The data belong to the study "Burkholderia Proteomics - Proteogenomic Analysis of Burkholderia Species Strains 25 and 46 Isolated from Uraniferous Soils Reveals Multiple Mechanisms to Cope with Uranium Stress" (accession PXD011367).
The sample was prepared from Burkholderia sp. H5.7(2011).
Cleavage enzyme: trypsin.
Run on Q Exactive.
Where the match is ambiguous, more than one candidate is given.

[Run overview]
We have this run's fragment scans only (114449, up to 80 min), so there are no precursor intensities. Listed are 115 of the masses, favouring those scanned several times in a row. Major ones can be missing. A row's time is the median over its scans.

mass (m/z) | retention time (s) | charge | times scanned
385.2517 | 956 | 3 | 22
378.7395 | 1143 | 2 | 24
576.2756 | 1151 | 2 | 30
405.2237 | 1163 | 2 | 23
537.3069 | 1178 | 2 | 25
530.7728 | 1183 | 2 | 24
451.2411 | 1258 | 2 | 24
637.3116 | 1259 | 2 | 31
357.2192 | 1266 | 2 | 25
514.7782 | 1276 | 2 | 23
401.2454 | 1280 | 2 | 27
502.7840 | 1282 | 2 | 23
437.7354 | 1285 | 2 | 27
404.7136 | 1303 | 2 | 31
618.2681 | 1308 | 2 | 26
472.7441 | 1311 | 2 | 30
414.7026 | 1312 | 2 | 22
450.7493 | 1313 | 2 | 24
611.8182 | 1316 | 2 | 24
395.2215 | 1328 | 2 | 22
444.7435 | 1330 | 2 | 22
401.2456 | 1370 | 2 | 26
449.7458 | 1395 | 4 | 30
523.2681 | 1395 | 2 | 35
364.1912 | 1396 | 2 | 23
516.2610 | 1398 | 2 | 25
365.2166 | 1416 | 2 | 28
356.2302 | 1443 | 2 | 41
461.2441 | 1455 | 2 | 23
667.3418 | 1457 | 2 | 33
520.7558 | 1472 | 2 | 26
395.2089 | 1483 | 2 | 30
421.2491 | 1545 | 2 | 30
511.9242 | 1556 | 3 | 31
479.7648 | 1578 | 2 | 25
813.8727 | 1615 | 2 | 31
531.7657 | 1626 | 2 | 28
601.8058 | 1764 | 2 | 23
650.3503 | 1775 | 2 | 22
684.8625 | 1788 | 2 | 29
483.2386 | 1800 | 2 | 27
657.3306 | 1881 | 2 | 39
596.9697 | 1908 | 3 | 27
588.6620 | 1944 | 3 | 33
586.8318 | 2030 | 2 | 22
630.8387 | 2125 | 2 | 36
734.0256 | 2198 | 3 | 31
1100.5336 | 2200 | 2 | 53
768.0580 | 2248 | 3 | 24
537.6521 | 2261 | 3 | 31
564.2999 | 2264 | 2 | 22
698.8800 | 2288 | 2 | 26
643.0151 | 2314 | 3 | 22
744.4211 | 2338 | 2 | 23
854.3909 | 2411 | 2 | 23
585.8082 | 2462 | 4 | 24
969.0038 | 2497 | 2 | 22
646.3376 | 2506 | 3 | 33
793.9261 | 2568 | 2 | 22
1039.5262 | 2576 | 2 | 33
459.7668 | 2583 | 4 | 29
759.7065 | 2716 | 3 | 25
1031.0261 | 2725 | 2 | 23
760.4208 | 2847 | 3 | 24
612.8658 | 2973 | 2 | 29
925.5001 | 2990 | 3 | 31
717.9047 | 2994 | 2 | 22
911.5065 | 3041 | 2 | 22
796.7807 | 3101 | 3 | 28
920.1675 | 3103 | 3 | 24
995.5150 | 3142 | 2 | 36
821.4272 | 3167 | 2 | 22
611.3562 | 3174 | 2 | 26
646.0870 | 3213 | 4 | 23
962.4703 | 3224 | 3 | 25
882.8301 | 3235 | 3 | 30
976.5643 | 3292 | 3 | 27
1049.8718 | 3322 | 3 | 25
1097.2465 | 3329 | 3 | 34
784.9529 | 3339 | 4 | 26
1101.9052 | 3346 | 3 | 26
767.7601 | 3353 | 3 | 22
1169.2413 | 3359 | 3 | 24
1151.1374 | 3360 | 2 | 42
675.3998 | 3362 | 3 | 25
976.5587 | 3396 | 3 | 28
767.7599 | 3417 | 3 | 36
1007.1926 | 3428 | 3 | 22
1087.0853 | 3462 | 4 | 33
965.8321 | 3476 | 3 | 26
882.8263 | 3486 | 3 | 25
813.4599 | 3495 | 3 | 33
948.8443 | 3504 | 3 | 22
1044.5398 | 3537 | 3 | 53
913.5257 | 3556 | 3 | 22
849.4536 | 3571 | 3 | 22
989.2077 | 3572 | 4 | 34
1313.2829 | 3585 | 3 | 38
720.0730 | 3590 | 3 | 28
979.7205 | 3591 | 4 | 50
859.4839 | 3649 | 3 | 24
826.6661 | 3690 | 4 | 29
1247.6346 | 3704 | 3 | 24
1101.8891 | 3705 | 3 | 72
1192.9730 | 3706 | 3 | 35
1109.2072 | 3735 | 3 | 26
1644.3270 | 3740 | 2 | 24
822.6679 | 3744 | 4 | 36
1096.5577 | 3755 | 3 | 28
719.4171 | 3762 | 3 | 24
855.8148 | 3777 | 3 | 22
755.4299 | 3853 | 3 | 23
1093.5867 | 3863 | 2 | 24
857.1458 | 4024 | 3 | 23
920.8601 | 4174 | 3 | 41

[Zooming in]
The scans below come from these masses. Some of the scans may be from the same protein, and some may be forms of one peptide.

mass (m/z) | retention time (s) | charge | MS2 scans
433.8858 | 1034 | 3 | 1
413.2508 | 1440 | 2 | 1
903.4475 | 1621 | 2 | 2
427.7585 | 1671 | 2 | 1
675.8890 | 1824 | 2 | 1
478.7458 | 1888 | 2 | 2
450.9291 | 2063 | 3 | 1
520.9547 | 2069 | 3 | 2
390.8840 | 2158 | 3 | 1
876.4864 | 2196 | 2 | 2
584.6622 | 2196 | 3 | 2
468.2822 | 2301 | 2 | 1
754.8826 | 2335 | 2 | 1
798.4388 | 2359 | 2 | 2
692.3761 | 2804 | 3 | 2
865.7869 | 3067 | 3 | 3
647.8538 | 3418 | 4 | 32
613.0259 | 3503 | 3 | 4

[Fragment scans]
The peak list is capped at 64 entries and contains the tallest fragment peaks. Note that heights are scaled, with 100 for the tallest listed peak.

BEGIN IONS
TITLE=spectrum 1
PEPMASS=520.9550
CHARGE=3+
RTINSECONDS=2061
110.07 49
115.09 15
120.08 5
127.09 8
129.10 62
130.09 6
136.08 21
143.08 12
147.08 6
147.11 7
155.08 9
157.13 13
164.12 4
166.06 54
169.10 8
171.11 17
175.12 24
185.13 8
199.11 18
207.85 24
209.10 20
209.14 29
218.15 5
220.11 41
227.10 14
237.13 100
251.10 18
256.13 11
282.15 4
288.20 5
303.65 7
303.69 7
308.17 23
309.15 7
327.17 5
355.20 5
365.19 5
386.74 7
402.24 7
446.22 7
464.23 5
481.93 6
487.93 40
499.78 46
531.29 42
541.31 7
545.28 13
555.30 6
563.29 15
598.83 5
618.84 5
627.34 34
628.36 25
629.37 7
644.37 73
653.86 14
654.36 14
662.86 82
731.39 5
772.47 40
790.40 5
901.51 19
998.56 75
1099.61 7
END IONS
Peak annotations: b2 = 237.13 | y12^2 = 662.86 | y8 = 998.56 | y5 = 644.37 | imm(H) = 110.07 | y8^2 = 499.78 | y4 = 531.29 | y13^3 = 487.93 | y6 = 772.47 | y11^2 = 627.34 | a2 = 209.14 | y1 = 175.12 | b3 = 308.17 | HA internal = 209.10 | y7 = 901.51 | PT internal = 199.11 | PT-CO internal = 171.11 | b6 = 563.29 | y12-NH3^2 = 654.36 | PE internal = 227.10 | y12-H2O^2 = 653.86 | b6-H2O = 545.28 | GPT internal = 256.13 | GP internal = 155.08 | GP-CO internal = 127.09 | y3 = 402.24 | y6^2 = 386.74 | y9 = 1099.61 | y9-H2O^2 = 541.31 | AGPT internal = 327.17 | b4 = 365.19 | y13^2 = 731.39 | y2 = 288.20 | y11-NH3^2 = 618.84 | PEK internal = 355.20 | y10^2 = 598.83 | b6^2 = 282.15
Peptide matches:
- VHAGPTPEKLENLR [confident]
Source protein: Ribonuclease R (rnr, A0A8I1APQ7, Burkholderia cepacia)

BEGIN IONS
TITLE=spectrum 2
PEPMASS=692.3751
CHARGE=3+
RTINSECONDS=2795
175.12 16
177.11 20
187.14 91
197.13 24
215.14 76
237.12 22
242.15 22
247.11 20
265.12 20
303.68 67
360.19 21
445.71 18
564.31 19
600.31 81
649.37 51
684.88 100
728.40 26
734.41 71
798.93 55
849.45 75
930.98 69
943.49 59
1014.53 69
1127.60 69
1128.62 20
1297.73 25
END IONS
Peak annotations: y14^2 = 684.88 | a2 = 187.14 | y6 = 600.31 | b2 = 215.14 | y15^2 = 734.41 | y18^2 = 930.98 | y10 = 1014.53 | y11 = 1127.60 | y9 = 943.49 | y16^2 = 798.93 | y13^2 = 649.37 | y7 = 728.40 | y13 = 1297.73 | b2-H2O = 197.13 | VAA internal = 242.15 | TY-CO internal = 237.12 | b3-H2O = 360.19 | TY-H2O internal = 247.11 | TY internal = 265.12 | y11^2 = 564.31 | y1 = 175.12
Peptide matches:
- LTYTEVAAVLANTKGPEAAR [confident]
Source protein: a variant or close relative of Ribonuclease R (rnr, A0A8I1APQ7, Burkholderia cepacia)

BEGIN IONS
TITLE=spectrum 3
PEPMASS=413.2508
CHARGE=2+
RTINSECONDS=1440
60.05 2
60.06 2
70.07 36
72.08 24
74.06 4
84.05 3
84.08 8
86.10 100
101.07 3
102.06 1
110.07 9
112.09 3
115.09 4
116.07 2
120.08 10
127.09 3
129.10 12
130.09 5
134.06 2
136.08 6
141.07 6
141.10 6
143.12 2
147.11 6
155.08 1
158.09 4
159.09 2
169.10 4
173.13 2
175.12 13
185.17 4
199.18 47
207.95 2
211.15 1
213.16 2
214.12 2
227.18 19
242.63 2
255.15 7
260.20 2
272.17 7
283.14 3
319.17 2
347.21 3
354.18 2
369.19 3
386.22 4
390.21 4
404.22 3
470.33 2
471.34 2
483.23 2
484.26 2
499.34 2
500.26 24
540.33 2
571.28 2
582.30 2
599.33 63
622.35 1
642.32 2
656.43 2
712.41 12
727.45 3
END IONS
Peak annotations: imm(L/I) = 86.10 | y5 = 599.33 | a2 = 199.18 | imm(P) = 70.07 | imm(V) = 72.08 | y4 = 500.26 | b2 = 227.18 | y1 = 175.12 | y6 = 712.41 | y2-NH3 = 255.15 | y2 = 272.17 | LV-CO internal = 185.17 | y1-NH3 = 158.09 | y3 = 386.22 | y3-NH3 = 369.19 | imm(R-NH3) = 112.09 | y4-NH3 = 483.23 | VN internal = 214.12 | LV internal = 213.16 | y5-NH3 = 582.30
Peptide matches:
- LLVNNPR [confident]
Source protein: Alcohol dehydrogenase (WJ96_27595, A0AAW3MHV6, Burkholderia ubonensis)

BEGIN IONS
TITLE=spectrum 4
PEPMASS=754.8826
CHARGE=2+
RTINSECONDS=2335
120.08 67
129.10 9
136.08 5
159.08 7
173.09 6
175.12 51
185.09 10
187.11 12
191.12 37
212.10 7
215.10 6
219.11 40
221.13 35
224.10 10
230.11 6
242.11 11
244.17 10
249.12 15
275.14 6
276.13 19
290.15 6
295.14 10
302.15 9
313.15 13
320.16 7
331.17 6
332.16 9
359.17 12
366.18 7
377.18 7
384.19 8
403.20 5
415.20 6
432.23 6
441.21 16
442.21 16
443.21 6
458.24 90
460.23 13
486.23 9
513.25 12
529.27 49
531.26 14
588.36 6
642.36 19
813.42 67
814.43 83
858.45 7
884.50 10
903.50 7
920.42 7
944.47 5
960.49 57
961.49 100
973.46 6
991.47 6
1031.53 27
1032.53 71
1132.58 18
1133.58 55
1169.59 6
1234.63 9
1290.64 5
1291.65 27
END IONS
Peak annotations: y4 = 458.24 | y8 = 813.42 | imm(F) = 120.08 | y9 = 960.49 | y1 = 175.12 | y5 = 529.27 | b2 = 219.11 | a2 = 191.12 | y10 = 1031.53 | b3 = 276.13 | y6 = 642.36 | y11 = 1132.58 | y4-NH3 = 441.21 | b6-H2O = 531.26 | b4-H2O = 359.17 | TAF-H2O internal = 302.15 | b4 = 377.18 | GT internal = 159.08 | TAF internal = 320.16 | AGT-H2O internal = 212.10 | FGNL internal = 432.23 | AGT internal = 230.11 | TA internal = 173.09 | y2 = 290.15 | y13 = 1290.64
Peptide matches:
- FAGTTAFGNLAPADR [confident]
Source protein: GCN5 family acetyltransferase (WJ53_28195, A0AB73G6H0, Burkholderia ubonensis)

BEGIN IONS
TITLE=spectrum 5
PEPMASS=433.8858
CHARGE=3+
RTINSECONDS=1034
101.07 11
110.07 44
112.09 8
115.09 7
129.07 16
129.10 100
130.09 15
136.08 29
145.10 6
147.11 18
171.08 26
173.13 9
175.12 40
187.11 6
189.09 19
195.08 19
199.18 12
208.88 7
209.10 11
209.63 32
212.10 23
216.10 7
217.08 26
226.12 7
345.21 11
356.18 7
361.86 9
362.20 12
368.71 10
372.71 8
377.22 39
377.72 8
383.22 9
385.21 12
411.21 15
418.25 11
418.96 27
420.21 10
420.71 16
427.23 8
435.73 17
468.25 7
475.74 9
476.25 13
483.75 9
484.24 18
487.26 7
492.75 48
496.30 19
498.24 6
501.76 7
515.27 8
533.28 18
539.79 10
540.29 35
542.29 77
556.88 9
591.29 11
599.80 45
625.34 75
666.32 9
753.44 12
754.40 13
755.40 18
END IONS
Peak annotations: y9^2 = 542.29 | y8^2 = 492.75 | y10^2 = 599.80 | imm(H) = 110.07 | y1 = 175.12 | y3^2 = 209.63 | b2 = 217.08 | a2 = 189.09 | y4 = 533.28 | y8-NH3^2 = 484.24 | y7^2 = 435.73 | y6^2 = 385.21 | y10-NH3^2 = 591.29 | y3 = 418.25 | y8-H2O^2 = 483.75 | y9^3 = 361.86 | y4-H2O = 515.27 | imm(R-NH3) = 112.09
Peptide matches:
- TDVNTHVDSRR [confident]
Source protein: AMP nucleosidase (amn, A0A0J5WHB3, Burkholderia cepacia)

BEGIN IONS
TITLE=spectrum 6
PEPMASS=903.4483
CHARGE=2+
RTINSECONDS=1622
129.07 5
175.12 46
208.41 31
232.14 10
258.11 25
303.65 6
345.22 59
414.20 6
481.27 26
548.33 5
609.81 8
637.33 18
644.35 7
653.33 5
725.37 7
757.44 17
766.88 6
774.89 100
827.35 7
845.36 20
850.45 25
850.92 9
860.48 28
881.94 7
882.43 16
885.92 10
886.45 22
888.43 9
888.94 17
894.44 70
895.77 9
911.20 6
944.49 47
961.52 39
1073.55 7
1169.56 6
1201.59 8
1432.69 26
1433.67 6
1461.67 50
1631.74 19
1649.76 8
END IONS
Peak annotations: nothing assigned
Peptide matches: unidentified

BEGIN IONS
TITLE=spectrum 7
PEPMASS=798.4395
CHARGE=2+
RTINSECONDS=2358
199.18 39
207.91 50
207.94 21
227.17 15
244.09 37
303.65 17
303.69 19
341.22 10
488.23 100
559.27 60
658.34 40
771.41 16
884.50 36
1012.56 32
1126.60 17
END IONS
Peak annotations: y4 = 488.23 | y5 = 559.27 | y6 = 658.34 | a2 = 199.18 | NE internal = 244.09 | y8 = 884.50 | y10 = 1012.56 | y11 = 1126.60 | y7 = 771.41 | b2 = 227.17 | b3 = 341.22
Peptide matches:
- LLNENGALIVAPEDK [confident]
Source protein: Ribonuclease R (rnr, A0A8I1APQ7, Burkholderia cepacia)

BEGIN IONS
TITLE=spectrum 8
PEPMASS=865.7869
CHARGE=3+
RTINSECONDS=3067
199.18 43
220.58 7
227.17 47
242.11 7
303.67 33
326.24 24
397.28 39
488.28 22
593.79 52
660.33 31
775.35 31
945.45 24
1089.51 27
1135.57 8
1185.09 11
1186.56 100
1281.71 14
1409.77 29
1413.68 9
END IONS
Peak annotations: y12 = 1186.56 | y12^2 = 593.79 | b2 = 227.17 | a2 = 199.18 | b4 = 397.28 | y6 = 660.33 | y7 = 775.35 | b13 = 1409.77 | y11 = 1089.51 | y9 = 945.45 | b3 = 326.24 | y4 = 488.28 | b12 = 1281.71 | y23^2 = 1185.09 | y14 = 1413.68 | PGS internal = 242.11
Peptide matches:
- LIVAIADVSHYVQPGSGLDGDAVE(+14.02)R [unlikely]
Source protein: a variant or close relative of Ribonuclease R (rnr, A0A8I1APQ7, Burkholderia cepacia), if the peptide is right

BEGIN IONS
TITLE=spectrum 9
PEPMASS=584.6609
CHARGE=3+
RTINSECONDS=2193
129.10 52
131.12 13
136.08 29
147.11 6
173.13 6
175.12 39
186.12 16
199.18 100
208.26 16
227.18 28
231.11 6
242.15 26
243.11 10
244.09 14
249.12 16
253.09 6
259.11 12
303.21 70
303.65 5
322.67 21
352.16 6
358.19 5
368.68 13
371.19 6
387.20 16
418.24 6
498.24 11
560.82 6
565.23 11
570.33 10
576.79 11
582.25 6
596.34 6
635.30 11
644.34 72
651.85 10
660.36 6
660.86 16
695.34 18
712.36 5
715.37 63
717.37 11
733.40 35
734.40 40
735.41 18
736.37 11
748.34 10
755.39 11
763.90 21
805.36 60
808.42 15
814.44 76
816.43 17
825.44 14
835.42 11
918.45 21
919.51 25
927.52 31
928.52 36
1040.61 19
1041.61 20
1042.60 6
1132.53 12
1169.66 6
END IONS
Compared with scan 7, this peptide measures about 156.10 Da heavier. The peaks in common include scan 7's b2. Shifted by that mass: scan 7's y4 to 644.34 (y5 here), y5 to 715.37 (y6 here), y6 to 814.44 (y7 here), y7 to 927.52 (y8 here), y8 to 1040.61 (y9 here).
Peak annotations: a2 = 199.18 | y7 = 814.44 | y5 = 644.34 | y2 = 303.21 | y6 = 715.37 | y1 = 175.12 | y8 = 927.52 | b2 = 227.18 | GAL internal = 242.15 | y5^2 = 322.67 | y9 isotope = 1041.61 | y9 = 1040.61 | b7-NH3 = 695.34 | b8-NH3 = 808.42 | NE internal = 244.09 | b8 = 825.44 | NGA internal = 243.11 | y3 = 418.24 | b7 = 712.36 | y6^2 = 358.19
Peptide matches:
- LLNENGALIVAPEDKR [confident]
Source protein: Ribonuclease R (rnr, A0A8I1APQ7, Burkholderia cepacia)

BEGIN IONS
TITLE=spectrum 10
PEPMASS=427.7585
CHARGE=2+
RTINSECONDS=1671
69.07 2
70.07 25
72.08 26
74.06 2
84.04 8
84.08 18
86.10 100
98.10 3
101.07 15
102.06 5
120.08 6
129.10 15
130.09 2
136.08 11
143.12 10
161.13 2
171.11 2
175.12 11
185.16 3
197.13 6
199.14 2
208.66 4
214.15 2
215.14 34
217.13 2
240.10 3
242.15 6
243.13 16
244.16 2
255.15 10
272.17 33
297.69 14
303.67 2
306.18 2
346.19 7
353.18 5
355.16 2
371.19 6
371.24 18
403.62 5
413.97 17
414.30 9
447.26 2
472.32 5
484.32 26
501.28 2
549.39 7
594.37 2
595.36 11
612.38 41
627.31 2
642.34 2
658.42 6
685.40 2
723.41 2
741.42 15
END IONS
Peak annotations: imm(L/I) = 86.10 | y5 = 612.38 | a2 = 215.14 | y2 = 272.17 | y4 = 484.32 | imm(V) = 72.08 | imm(P) = 70.07 | y3 = 371.24 | b2 = 243.13 | y6 = 741.42 | imm(Q) = 101.07 | y1 = 175.12 | y5-NH3 = 595.36 | y2-NH3 = 255.15 | imm(E-H2O) = 84.04 | QI internal = 242.15 | b3 = 371.19 | VP internal = 197.13 | imm(E) = 102.06 | b3-H2O = 353.18 | y6-H2O = 723.41 | QI-CO internal = 214.15
Peptide matches:
- IEQIVPR [confident]
Source protein: Ribonuclease R (rnr, A0A8I1APQ7, Burkholderia cepacia)

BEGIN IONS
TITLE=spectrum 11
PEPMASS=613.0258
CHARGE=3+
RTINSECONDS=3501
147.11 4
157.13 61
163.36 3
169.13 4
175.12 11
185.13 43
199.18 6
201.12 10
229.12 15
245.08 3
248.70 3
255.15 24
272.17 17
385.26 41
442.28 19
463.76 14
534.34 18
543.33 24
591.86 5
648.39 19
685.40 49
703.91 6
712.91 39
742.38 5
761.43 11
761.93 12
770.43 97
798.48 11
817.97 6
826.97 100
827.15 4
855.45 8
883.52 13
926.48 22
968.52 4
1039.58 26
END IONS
Peak annotations: y15^2 = 826.97 | y14^2 = 770.43 | a2 = 157.13 | y7 = 685.40 | b2 = 185.13 | y3 = 385.26 | y13^2 = 712.91 | b9 = 1039.58 | y5 = 543.33 | y2-NH3 = 255.15 | b8 = 926.48 | y4 = 442.28 | y12^2 = 648.39 | y10^2 = 534.34 | y2 = 272.17 | ID internal = 229.12 | b8^2 = 463.76 | y16^2 = 883.52 | y14-NH3^2 = 761.93 | y8 = 798.48 | y14-H2O^2 = 761.43 | y1 = 175.12 | ID-CO internal = 201.12 | y15-H2O^2 = 817.97 | y13-H2O^2 = 703.91 | y11^2 = 591.86 | DE internal = 245.08
Peptide matches:
- ALIDEIDRLIAATGIPR [confident]
Source protein: Alcohol dehydrogenase (WJ96_27595, A0AAW3MHV6, Burkholderia ubonensis)

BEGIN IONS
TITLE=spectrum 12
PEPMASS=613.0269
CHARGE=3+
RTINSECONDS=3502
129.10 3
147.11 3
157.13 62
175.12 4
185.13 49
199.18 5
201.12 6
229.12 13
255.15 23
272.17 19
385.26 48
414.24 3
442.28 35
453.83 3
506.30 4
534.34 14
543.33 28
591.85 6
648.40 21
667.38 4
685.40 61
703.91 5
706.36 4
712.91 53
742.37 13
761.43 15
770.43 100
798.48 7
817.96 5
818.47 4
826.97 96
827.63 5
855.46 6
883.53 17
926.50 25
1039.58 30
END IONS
Same precursor as scan 11 and at about the same time. Shared peaks include scan 11's y7, y8, y10^2, y11^2, y12^2, y13^2, y14^2 and y15^2.
Peak annotations: y14^2 = 770.43 | y15^2 = 826.97 | a2 = 157.13 | y7 = 685.40 | y13^2 = 712.91 | b2 = 185.13 | y3 = 385.26 | y4 = 442.28 | b9 = 1039.58 | y5 = 543.33 | b8 = 926.50 | y2-NH3 = 255.15 | y12^2 = 648.40 | y2 = 272.17 | y14-H2O^2 = 761.43 | y10^2 = 534.34 | ID internal = 229.12 | y8 = 798.48 | ID-CO internal = 201.12 | y11^2 = 591.85 | y15-H2O^2 = 817.96 | y13-H2O^2 = 703.91 | y1 = 175.12
Peptide matches:
- ALIDEIDRLIAATGIPR [confident]
Source protein: Alcohol dehydrogenase (WJ96_27595, A0AAW3MHV6, Burkholderia ubonensis)

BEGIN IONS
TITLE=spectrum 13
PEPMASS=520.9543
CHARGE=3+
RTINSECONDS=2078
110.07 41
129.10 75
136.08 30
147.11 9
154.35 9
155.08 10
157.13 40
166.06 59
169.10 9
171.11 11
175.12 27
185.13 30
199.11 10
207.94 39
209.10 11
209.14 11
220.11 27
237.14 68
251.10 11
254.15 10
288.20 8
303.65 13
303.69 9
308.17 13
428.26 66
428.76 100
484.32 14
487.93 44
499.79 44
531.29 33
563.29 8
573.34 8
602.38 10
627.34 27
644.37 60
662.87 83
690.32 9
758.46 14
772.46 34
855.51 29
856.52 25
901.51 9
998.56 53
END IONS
The same precursor as scan 1 and at about the same time. Shared peaks include scan 1's y5, y6, y7, y8, y8^2, y11^2, y12^2 and y13^3.
Peak annotations: y12^2 = 662.87 | b2 = 237.14 | y5 = 644.37 | y8 = 998.56 | y8^2 = 499.79 | y13^3 = 487.93 | imm(H) = 110.07 | y6 = 772.46 | y4 = 531.29 | y11^2 = 627.34 | y1 = 175.12 | b3 = 308.17 | a2 = 209.14 | PT-CO internal = 171.11 | HA internal = 209.10 | GP internal = 155.08 | PT internal = 199.11 | y7 = 901.51 | b6 = 563.29 | y2 = 288.20
Peptide matches:
- VHAGPTPEKLENLR [confident]
Source protein: Ribonuclease R (rnr, A0A8I1APQ7, Burkholderia cepacia)

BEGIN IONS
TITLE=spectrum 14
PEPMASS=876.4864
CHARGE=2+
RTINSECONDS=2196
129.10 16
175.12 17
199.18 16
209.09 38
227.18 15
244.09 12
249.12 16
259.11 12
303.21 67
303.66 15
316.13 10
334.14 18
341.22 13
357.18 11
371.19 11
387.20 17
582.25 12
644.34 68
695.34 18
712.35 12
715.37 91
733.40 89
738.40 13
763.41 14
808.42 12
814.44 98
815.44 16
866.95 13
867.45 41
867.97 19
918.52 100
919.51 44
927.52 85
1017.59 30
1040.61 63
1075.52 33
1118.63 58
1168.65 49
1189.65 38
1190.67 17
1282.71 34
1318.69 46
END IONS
Same neutral mass as scan 9, in a different charge state and at about the same time. Shared peaks include that scan's b7, y1, y2, y5, y6, y7, y8 and y9.
Peak annotations: y7 = 814.44 | y6 = 715.37 | y8 = 927.52 | y5 = 644.34 | y2 = 303.21 | y9 = 1040.61 | y11 = 1168.65 | y12 = 1282.71 | prec-NH3^2 = 867.97 | b7-NH3 = 695.34 | y1 = 175.12 | a2 = 199.18 | b2 = 227.18 | y14^2 = 763.41 | b3 = 341.22 | NE internal = 244.09 | b7 = 712.35 | b8-NH3 = 808.42 | LNE internal = 357.18
Peptide matches:
- LLNENGALIVAPEDKR [confident]
Source protein: Ribonuclease R (rnr, A0A8I1APQ7, Burkholderia cepacia)

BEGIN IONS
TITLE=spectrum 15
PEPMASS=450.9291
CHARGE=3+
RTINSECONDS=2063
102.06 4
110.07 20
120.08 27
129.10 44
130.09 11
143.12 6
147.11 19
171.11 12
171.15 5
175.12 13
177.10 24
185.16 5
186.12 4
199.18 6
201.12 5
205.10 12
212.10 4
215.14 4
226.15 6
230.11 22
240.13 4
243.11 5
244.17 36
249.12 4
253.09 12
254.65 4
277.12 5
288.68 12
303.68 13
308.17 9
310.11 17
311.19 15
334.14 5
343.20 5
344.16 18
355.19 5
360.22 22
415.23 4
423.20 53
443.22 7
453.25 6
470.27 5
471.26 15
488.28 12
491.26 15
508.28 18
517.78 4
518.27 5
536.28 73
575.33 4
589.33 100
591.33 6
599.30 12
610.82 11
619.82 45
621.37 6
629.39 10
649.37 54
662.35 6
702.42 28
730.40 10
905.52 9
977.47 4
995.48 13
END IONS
Peak annotations: y5 = 589.33 | b5 = 536.28 | b6 = 649.37 | b4 = 423.20 | y1-H2O = 129.10 | y6 = 702.42 | TQ internal = 230.11 | y3 = 360.22 | imm(H) = 110.07 | y1 = 147.11 | TQN internal = 344.16 | a5 = 508.28 | GHD internal = 310.11 | y4-NH3 = 471.26 | HD internal = 253.09 | y4 = 488.28 | b2 = 171.11 | y1-NH3 = 130.09 | b3 = 308.17 | TQNV internal = 443.22 | a6 = 621.37 | a2 = 143.12 | y4-H2O = 470.27 | b5-H2O = 518.27 | QN internal = 243.11 | y3-NH3 = 343.20 | b4^2 = 212.10 | IT internal = 215.14
Peptide matches:
- IGHDILITQNVK [confident]
Source protein: Ribonuclease R (rnr, A0A8I1APQ7, Burkholderia cepacia)

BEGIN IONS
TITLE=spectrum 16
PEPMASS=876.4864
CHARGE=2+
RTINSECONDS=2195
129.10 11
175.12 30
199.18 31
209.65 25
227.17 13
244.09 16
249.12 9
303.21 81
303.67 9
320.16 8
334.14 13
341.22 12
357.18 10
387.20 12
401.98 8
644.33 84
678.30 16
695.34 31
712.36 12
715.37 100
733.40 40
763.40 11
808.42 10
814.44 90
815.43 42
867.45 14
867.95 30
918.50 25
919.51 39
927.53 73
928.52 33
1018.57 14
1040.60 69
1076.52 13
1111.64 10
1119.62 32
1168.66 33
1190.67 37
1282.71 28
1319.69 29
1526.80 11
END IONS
The same precursor as scan 14 and at about the same time. Shared peaks include scan 14's y5, y6, y7, y8, y9, y11, y12 and y14^2.
Peak annotations: y6 = 715.37 | y7 = 814.44 | y5 = 644.33 | y2 = 303.21 | y8 = 927.53 | y9 = 1040.60 | y11 = 1168.66 | a2 = 199.18 | b7-NH3 = 695.34 | y1 = 175.12 | y12 = 1282.71 | NE internal = 244.09 | b2 = 227.17 | b3 = 341.22 | b7 = 712.36 | y14^2 = 763.40 | y10 = 1111.64 | b8-NH3 = 808.42 | LNE internal = 357.18
Peptide matches:
- LLNENGALIVAPEDKR [confident]
Source protein: Ribonuclease R (rnr, A0A8I1APQ7, Burkholderia cepacia)

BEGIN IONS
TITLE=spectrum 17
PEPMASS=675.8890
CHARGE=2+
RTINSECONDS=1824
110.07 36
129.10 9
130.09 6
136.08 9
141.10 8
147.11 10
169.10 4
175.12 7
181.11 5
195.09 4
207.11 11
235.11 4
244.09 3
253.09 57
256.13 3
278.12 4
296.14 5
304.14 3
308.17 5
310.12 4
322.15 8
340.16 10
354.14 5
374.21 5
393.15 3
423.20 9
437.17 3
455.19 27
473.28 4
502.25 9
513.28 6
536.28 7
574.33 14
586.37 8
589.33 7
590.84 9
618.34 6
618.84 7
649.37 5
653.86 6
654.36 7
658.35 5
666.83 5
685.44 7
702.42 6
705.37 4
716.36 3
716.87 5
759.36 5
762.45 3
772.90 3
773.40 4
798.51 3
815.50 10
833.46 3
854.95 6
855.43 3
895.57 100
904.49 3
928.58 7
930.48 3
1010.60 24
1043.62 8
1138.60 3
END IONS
The same neutral mass as scan 15, in a different charge state, but 4 min earlier. The peaks in common include that scan's b3, b4, b5, b6, y1, y5 and y6.
Peak annotations: imm(H) = 110.07 | y7 = 815.50 | y1 = 147.11 | y10^2 = 590.84 | b4 = 423.20 | y1-H2O = 129.10 | y9 = 1043.62 | b5 = 536.28 | y8 = 928.58 | y5 = 589.33 | y1-NH3 = 130.09 | y6 = 702.42 | b6 = 649.37 | b3 = 308.17 | GHD internal = 310.12 | b7 = 762.45
Peptide matches:
- IGHDILITQNVK [confident]
Source protein: Ribonuclease R (rnr, A0A8I1APQ7, Burkholderia cepacia)

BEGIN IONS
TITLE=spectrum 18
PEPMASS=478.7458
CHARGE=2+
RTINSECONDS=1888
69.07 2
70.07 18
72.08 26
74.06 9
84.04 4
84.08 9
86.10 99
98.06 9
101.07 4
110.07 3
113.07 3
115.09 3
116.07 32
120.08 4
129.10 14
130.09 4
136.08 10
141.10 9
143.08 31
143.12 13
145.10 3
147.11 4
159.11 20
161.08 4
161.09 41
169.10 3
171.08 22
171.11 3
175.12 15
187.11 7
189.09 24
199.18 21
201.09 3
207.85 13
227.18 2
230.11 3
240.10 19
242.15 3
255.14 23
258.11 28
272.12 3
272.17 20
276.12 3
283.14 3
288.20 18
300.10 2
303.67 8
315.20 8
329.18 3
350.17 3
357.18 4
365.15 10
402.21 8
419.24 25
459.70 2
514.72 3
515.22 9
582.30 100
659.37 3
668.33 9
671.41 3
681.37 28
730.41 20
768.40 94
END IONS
Peak annotations: y4 = 582.30 | y6 = 768.40 | a2 = 161.09 | b3-H2O = 258.11 | y5 = 681.37 | imm(V) = 72.08 | y3 = 419.24 | b2 = 189.09 | y2-NH3 = 255.14 | b2-H2O = 171.08 | y2 = 272.17 | SV-CO internal = 159.11 | imm(P) = 70.07 | y1 = 175.12 | imm(Y) = 136.08 | imm(T) = 74.06 | y3-NH3 = 402.21 | SV internal = 187.11 | imm(F) = 120.08 | b4-H2O = 357.18 | SVY internal = 350.17 | b3 = 276.12 | SV-H2O internal = 169.10 | y4-NH3^2 = 283.14
Peptide matches:
- STSVYFPR [confident]
Source protein: Ribonuclease R (rnr, A0A8I1APQ7, Burkholderia cepacia)

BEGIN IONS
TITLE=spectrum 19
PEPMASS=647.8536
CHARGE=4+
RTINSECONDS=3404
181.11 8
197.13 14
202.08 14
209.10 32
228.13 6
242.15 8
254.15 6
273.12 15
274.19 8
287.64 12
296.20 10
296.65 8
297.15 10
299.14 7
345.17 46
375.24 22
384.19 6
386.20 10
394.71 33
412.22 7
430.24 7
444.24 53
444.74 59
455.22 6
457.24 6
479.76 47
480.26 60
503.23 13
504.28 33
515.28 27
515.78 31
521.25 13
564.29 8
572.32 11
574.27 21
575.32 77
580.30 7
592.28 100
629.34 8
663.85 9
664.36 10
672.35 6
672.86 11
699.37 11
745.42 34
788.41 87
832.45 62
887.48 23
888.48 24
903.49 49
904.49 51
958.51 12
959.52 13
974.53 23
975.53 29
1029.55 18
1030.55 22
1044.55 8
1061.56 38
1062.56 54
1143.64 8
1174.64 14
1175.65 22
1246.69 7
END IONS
Peak annotations: nothing assigned
Peptide matches: no confident match

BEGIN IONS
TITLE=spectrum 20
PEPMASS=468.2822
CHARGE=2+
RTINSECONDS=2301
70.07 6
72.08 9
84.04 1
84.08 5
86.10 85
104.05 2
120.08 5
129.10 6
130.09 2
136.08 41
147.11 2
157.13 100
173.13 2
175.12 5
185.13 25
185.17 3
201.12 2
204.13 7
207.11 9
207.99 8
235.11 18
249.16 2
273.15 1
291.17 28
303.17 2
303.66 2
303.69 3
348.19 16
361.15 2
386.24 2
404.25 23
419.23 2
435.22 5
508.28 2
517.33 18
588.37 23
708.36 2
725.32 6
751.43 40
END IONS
Peak annotations: a2 = 157.13 | imm(L/I) = 86.10 | imm(Y) = 136.08 | y7 = 751.43 | y3 = 291.17 | b2 = 185.13 | y4 = 404.25 | y6 = 588.37 | y5 = 517.33 | YA internal = 235.11 | b3 = 348.19 | YA-CO internal = 207.11 | y2 = 204.13 | y1-H2O = 129.10 | imm(K-NH3) = 84.08 | LS internal = 201.12 | y1 = 147.11 | y1-NH3 = 130.09 | b4 = 419.23 | y4-H2O = 386.24 | LS-CO internal = 173.13 | y3-H2O = 273.15
Peptide matches:
- AIYAILSGK [confident]
Source protein: Ribonuclease R (rnr, A0A8I1APQ7, Burkholderia cepacia)

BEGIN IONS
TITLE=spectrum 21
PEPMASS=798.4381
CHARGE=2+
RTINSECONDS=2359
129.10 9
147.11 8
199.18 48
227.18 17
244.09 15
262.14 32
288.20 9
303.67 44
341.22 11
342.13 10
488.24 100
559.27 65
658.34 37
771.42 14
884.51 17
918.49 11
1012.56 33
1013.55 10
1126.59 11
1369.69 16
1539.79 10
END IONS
Same precursor as scan 7 and at about the same time. The peaks in common include that scan's b3, y4, y5, y6, y7, y8, y10 and y11.
Peak annotations: y4 = 488.24 | y5 = 559.27 | a2 = 199.18 | y6 = 658.34 | y10 = 1012.56 | y2 = 262.14 | b2 = 227.18 | y8 = 884.51 | y13 = 1369.69 | NE internal = 244.09 | y7 = 771.42 | b3 = 341.22 | y11 = 1126.59 | PED internal = 342.13 | y1-H2O = 129.10 | y1 = 147.11
Peptide matches:
- LLNENGALIVAPEDK [confident]
Source protein: Ribonuclease R (rnr, A0A8I1APQ7, Burkholderia cepacia)

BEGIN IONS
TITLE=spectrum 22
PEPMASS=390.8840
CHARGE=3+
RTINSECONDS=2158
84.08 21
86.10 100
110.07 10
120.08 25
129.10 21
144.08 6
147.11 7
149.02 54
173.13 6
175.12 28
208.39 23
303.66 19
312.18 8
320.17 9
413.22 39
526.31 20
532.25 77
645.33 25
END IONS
Peak annotations: imm(L/I) = 86.10 | b4 = 532.25 | y3 = 413.22 | y1 = 175.12 | b5 = 645.33 | y4 = 526.31 | imm(H) = 110.07 | b2 = 320.17 | y2 = 312.18
Peptide matches:
- RYPDLLTHR [confident]
Source protein: Ribonuclease R (rnr, A0A8I1APQ7, Burkholderia cepacia)

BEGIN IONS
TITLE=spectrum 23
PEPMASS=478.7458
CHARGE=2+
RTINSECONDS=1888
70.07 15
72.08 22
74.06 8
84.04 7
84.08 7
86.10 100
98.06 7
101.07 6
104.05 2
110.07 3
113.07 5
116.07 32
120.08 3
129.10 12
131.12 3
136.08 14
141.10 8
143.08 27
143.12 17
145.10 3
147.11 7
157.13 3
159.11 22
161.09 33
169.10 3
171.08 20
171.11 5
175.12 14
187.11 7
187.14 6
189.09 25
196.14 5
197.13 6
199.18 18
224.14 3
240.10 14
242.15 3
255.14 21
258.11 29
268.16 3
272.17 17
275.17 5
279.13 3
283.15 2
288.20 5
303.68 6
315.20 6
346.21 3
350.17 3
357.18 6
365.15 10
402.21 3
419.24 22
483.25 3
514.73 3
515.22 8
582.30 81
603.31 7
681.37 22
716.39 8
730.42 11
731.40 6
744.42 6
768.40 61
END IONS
Same precursor as scan 18 and at about the same time. Recurring here: that scan's b2, y1, y2, y3, y4, y5 and y6.
Peak annotations: y4 = 582.30 | y6 = 768.40 | a2 = 161.09 | b3-H2O = 258.11 | b2 = 189.09 | SV-CO internal = 159.11 | y5 = 681.37 | imm(V) = 72.08 | y3 = 419.24 | y2-NH3 = 255.14 | b2-H2O = 171.08 | y2 = 272.17 | imm(P) = 70.07 | y1 = 175.12 | imm(Y) = 136.08 | imm(T) = 74.06 | SV internal = 187.11 | b4-H2O = 357.18 | imm(F) = 120.08 | SVY internal = 350.17 | SV-H2O internal = 169.10 | y3-NH3 = 402.21 | y4-NH3^2 = 283.15
Peptide matches:
- STSVYFPR [confident]
Source protein: Ribonuclease R (rnr, A0A8I1APQ7, Burkholderia cepacia)

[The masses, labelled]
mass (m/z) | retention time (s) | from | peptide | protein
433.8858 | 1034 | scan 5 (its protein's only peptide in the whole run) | TDVNTHVDSRR | amn (rests on one peptide)
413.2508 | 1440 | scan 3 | LLVNNPR | Alcohol dehydrogenase (A0AAW3MHV6)
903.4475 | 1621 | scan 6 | not assigned | -
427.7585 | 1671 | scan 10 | IEQIVPR | rnr
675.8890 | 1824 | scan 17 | IGHDILITQNVK | rnr
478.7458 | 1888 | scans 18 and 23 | STSVYFPR | rnr
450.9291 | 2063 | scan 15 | IGHDILITQNVK | rnr
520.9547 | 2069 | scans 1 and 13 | VHAGPTPEKLENLR | rnr
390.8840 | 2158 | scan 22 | RYPDLLTHR | rnr
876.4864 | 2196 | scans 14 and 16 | LLNENGALIVAPEDKR | rnr
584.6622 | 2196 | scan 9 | LLNENGALIVAPEDKR | rnr
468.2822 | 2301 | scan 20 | AIYAILSGK | rnr
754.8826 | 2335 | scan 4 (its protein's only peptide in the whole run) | FAGTTAFGNLAPADR | GCN5 family acetyltransferase (A0AB73G6H0) (rests on one peptide)
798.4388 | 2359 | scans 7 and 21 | LLNENGALIVAPEDK | rnr
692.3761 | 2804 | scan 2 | LTYTEVAAVLANTKGPEAAR | a variant or close relative of rnr
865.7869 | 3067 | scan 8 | LIVAIADVSHYVQPGSGLDGDAVE(+14.02)R (only a guess) | a variant or close relative of rnr, if the peptide is right
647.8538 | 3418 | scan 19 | not assigned | -
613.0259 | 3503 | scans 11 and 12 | ALIDEIDRLIAATGIPR | Alcohol dehydrogenase (A0AAW3MHV6)

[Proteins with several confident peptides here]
- Scans 1, 2, 7, 9, 10, 13, 14, 15, 16, 17, 18, 20, 21, 22 and 23: 9 peptides of Ribonuclease R (rnr, A0A8I1APQ7, Burkholderia cepacia) or of its close relatives. Scan 8 may belong here too.
- Scans 3, 11 and 12: 2 peptides of Alcohol dehydrogenase (WJ96_27595, A0AAW3MHV6, Burkholderia ubonensis). These scans cover residues 323-339 and 364-370 of its 385 residues.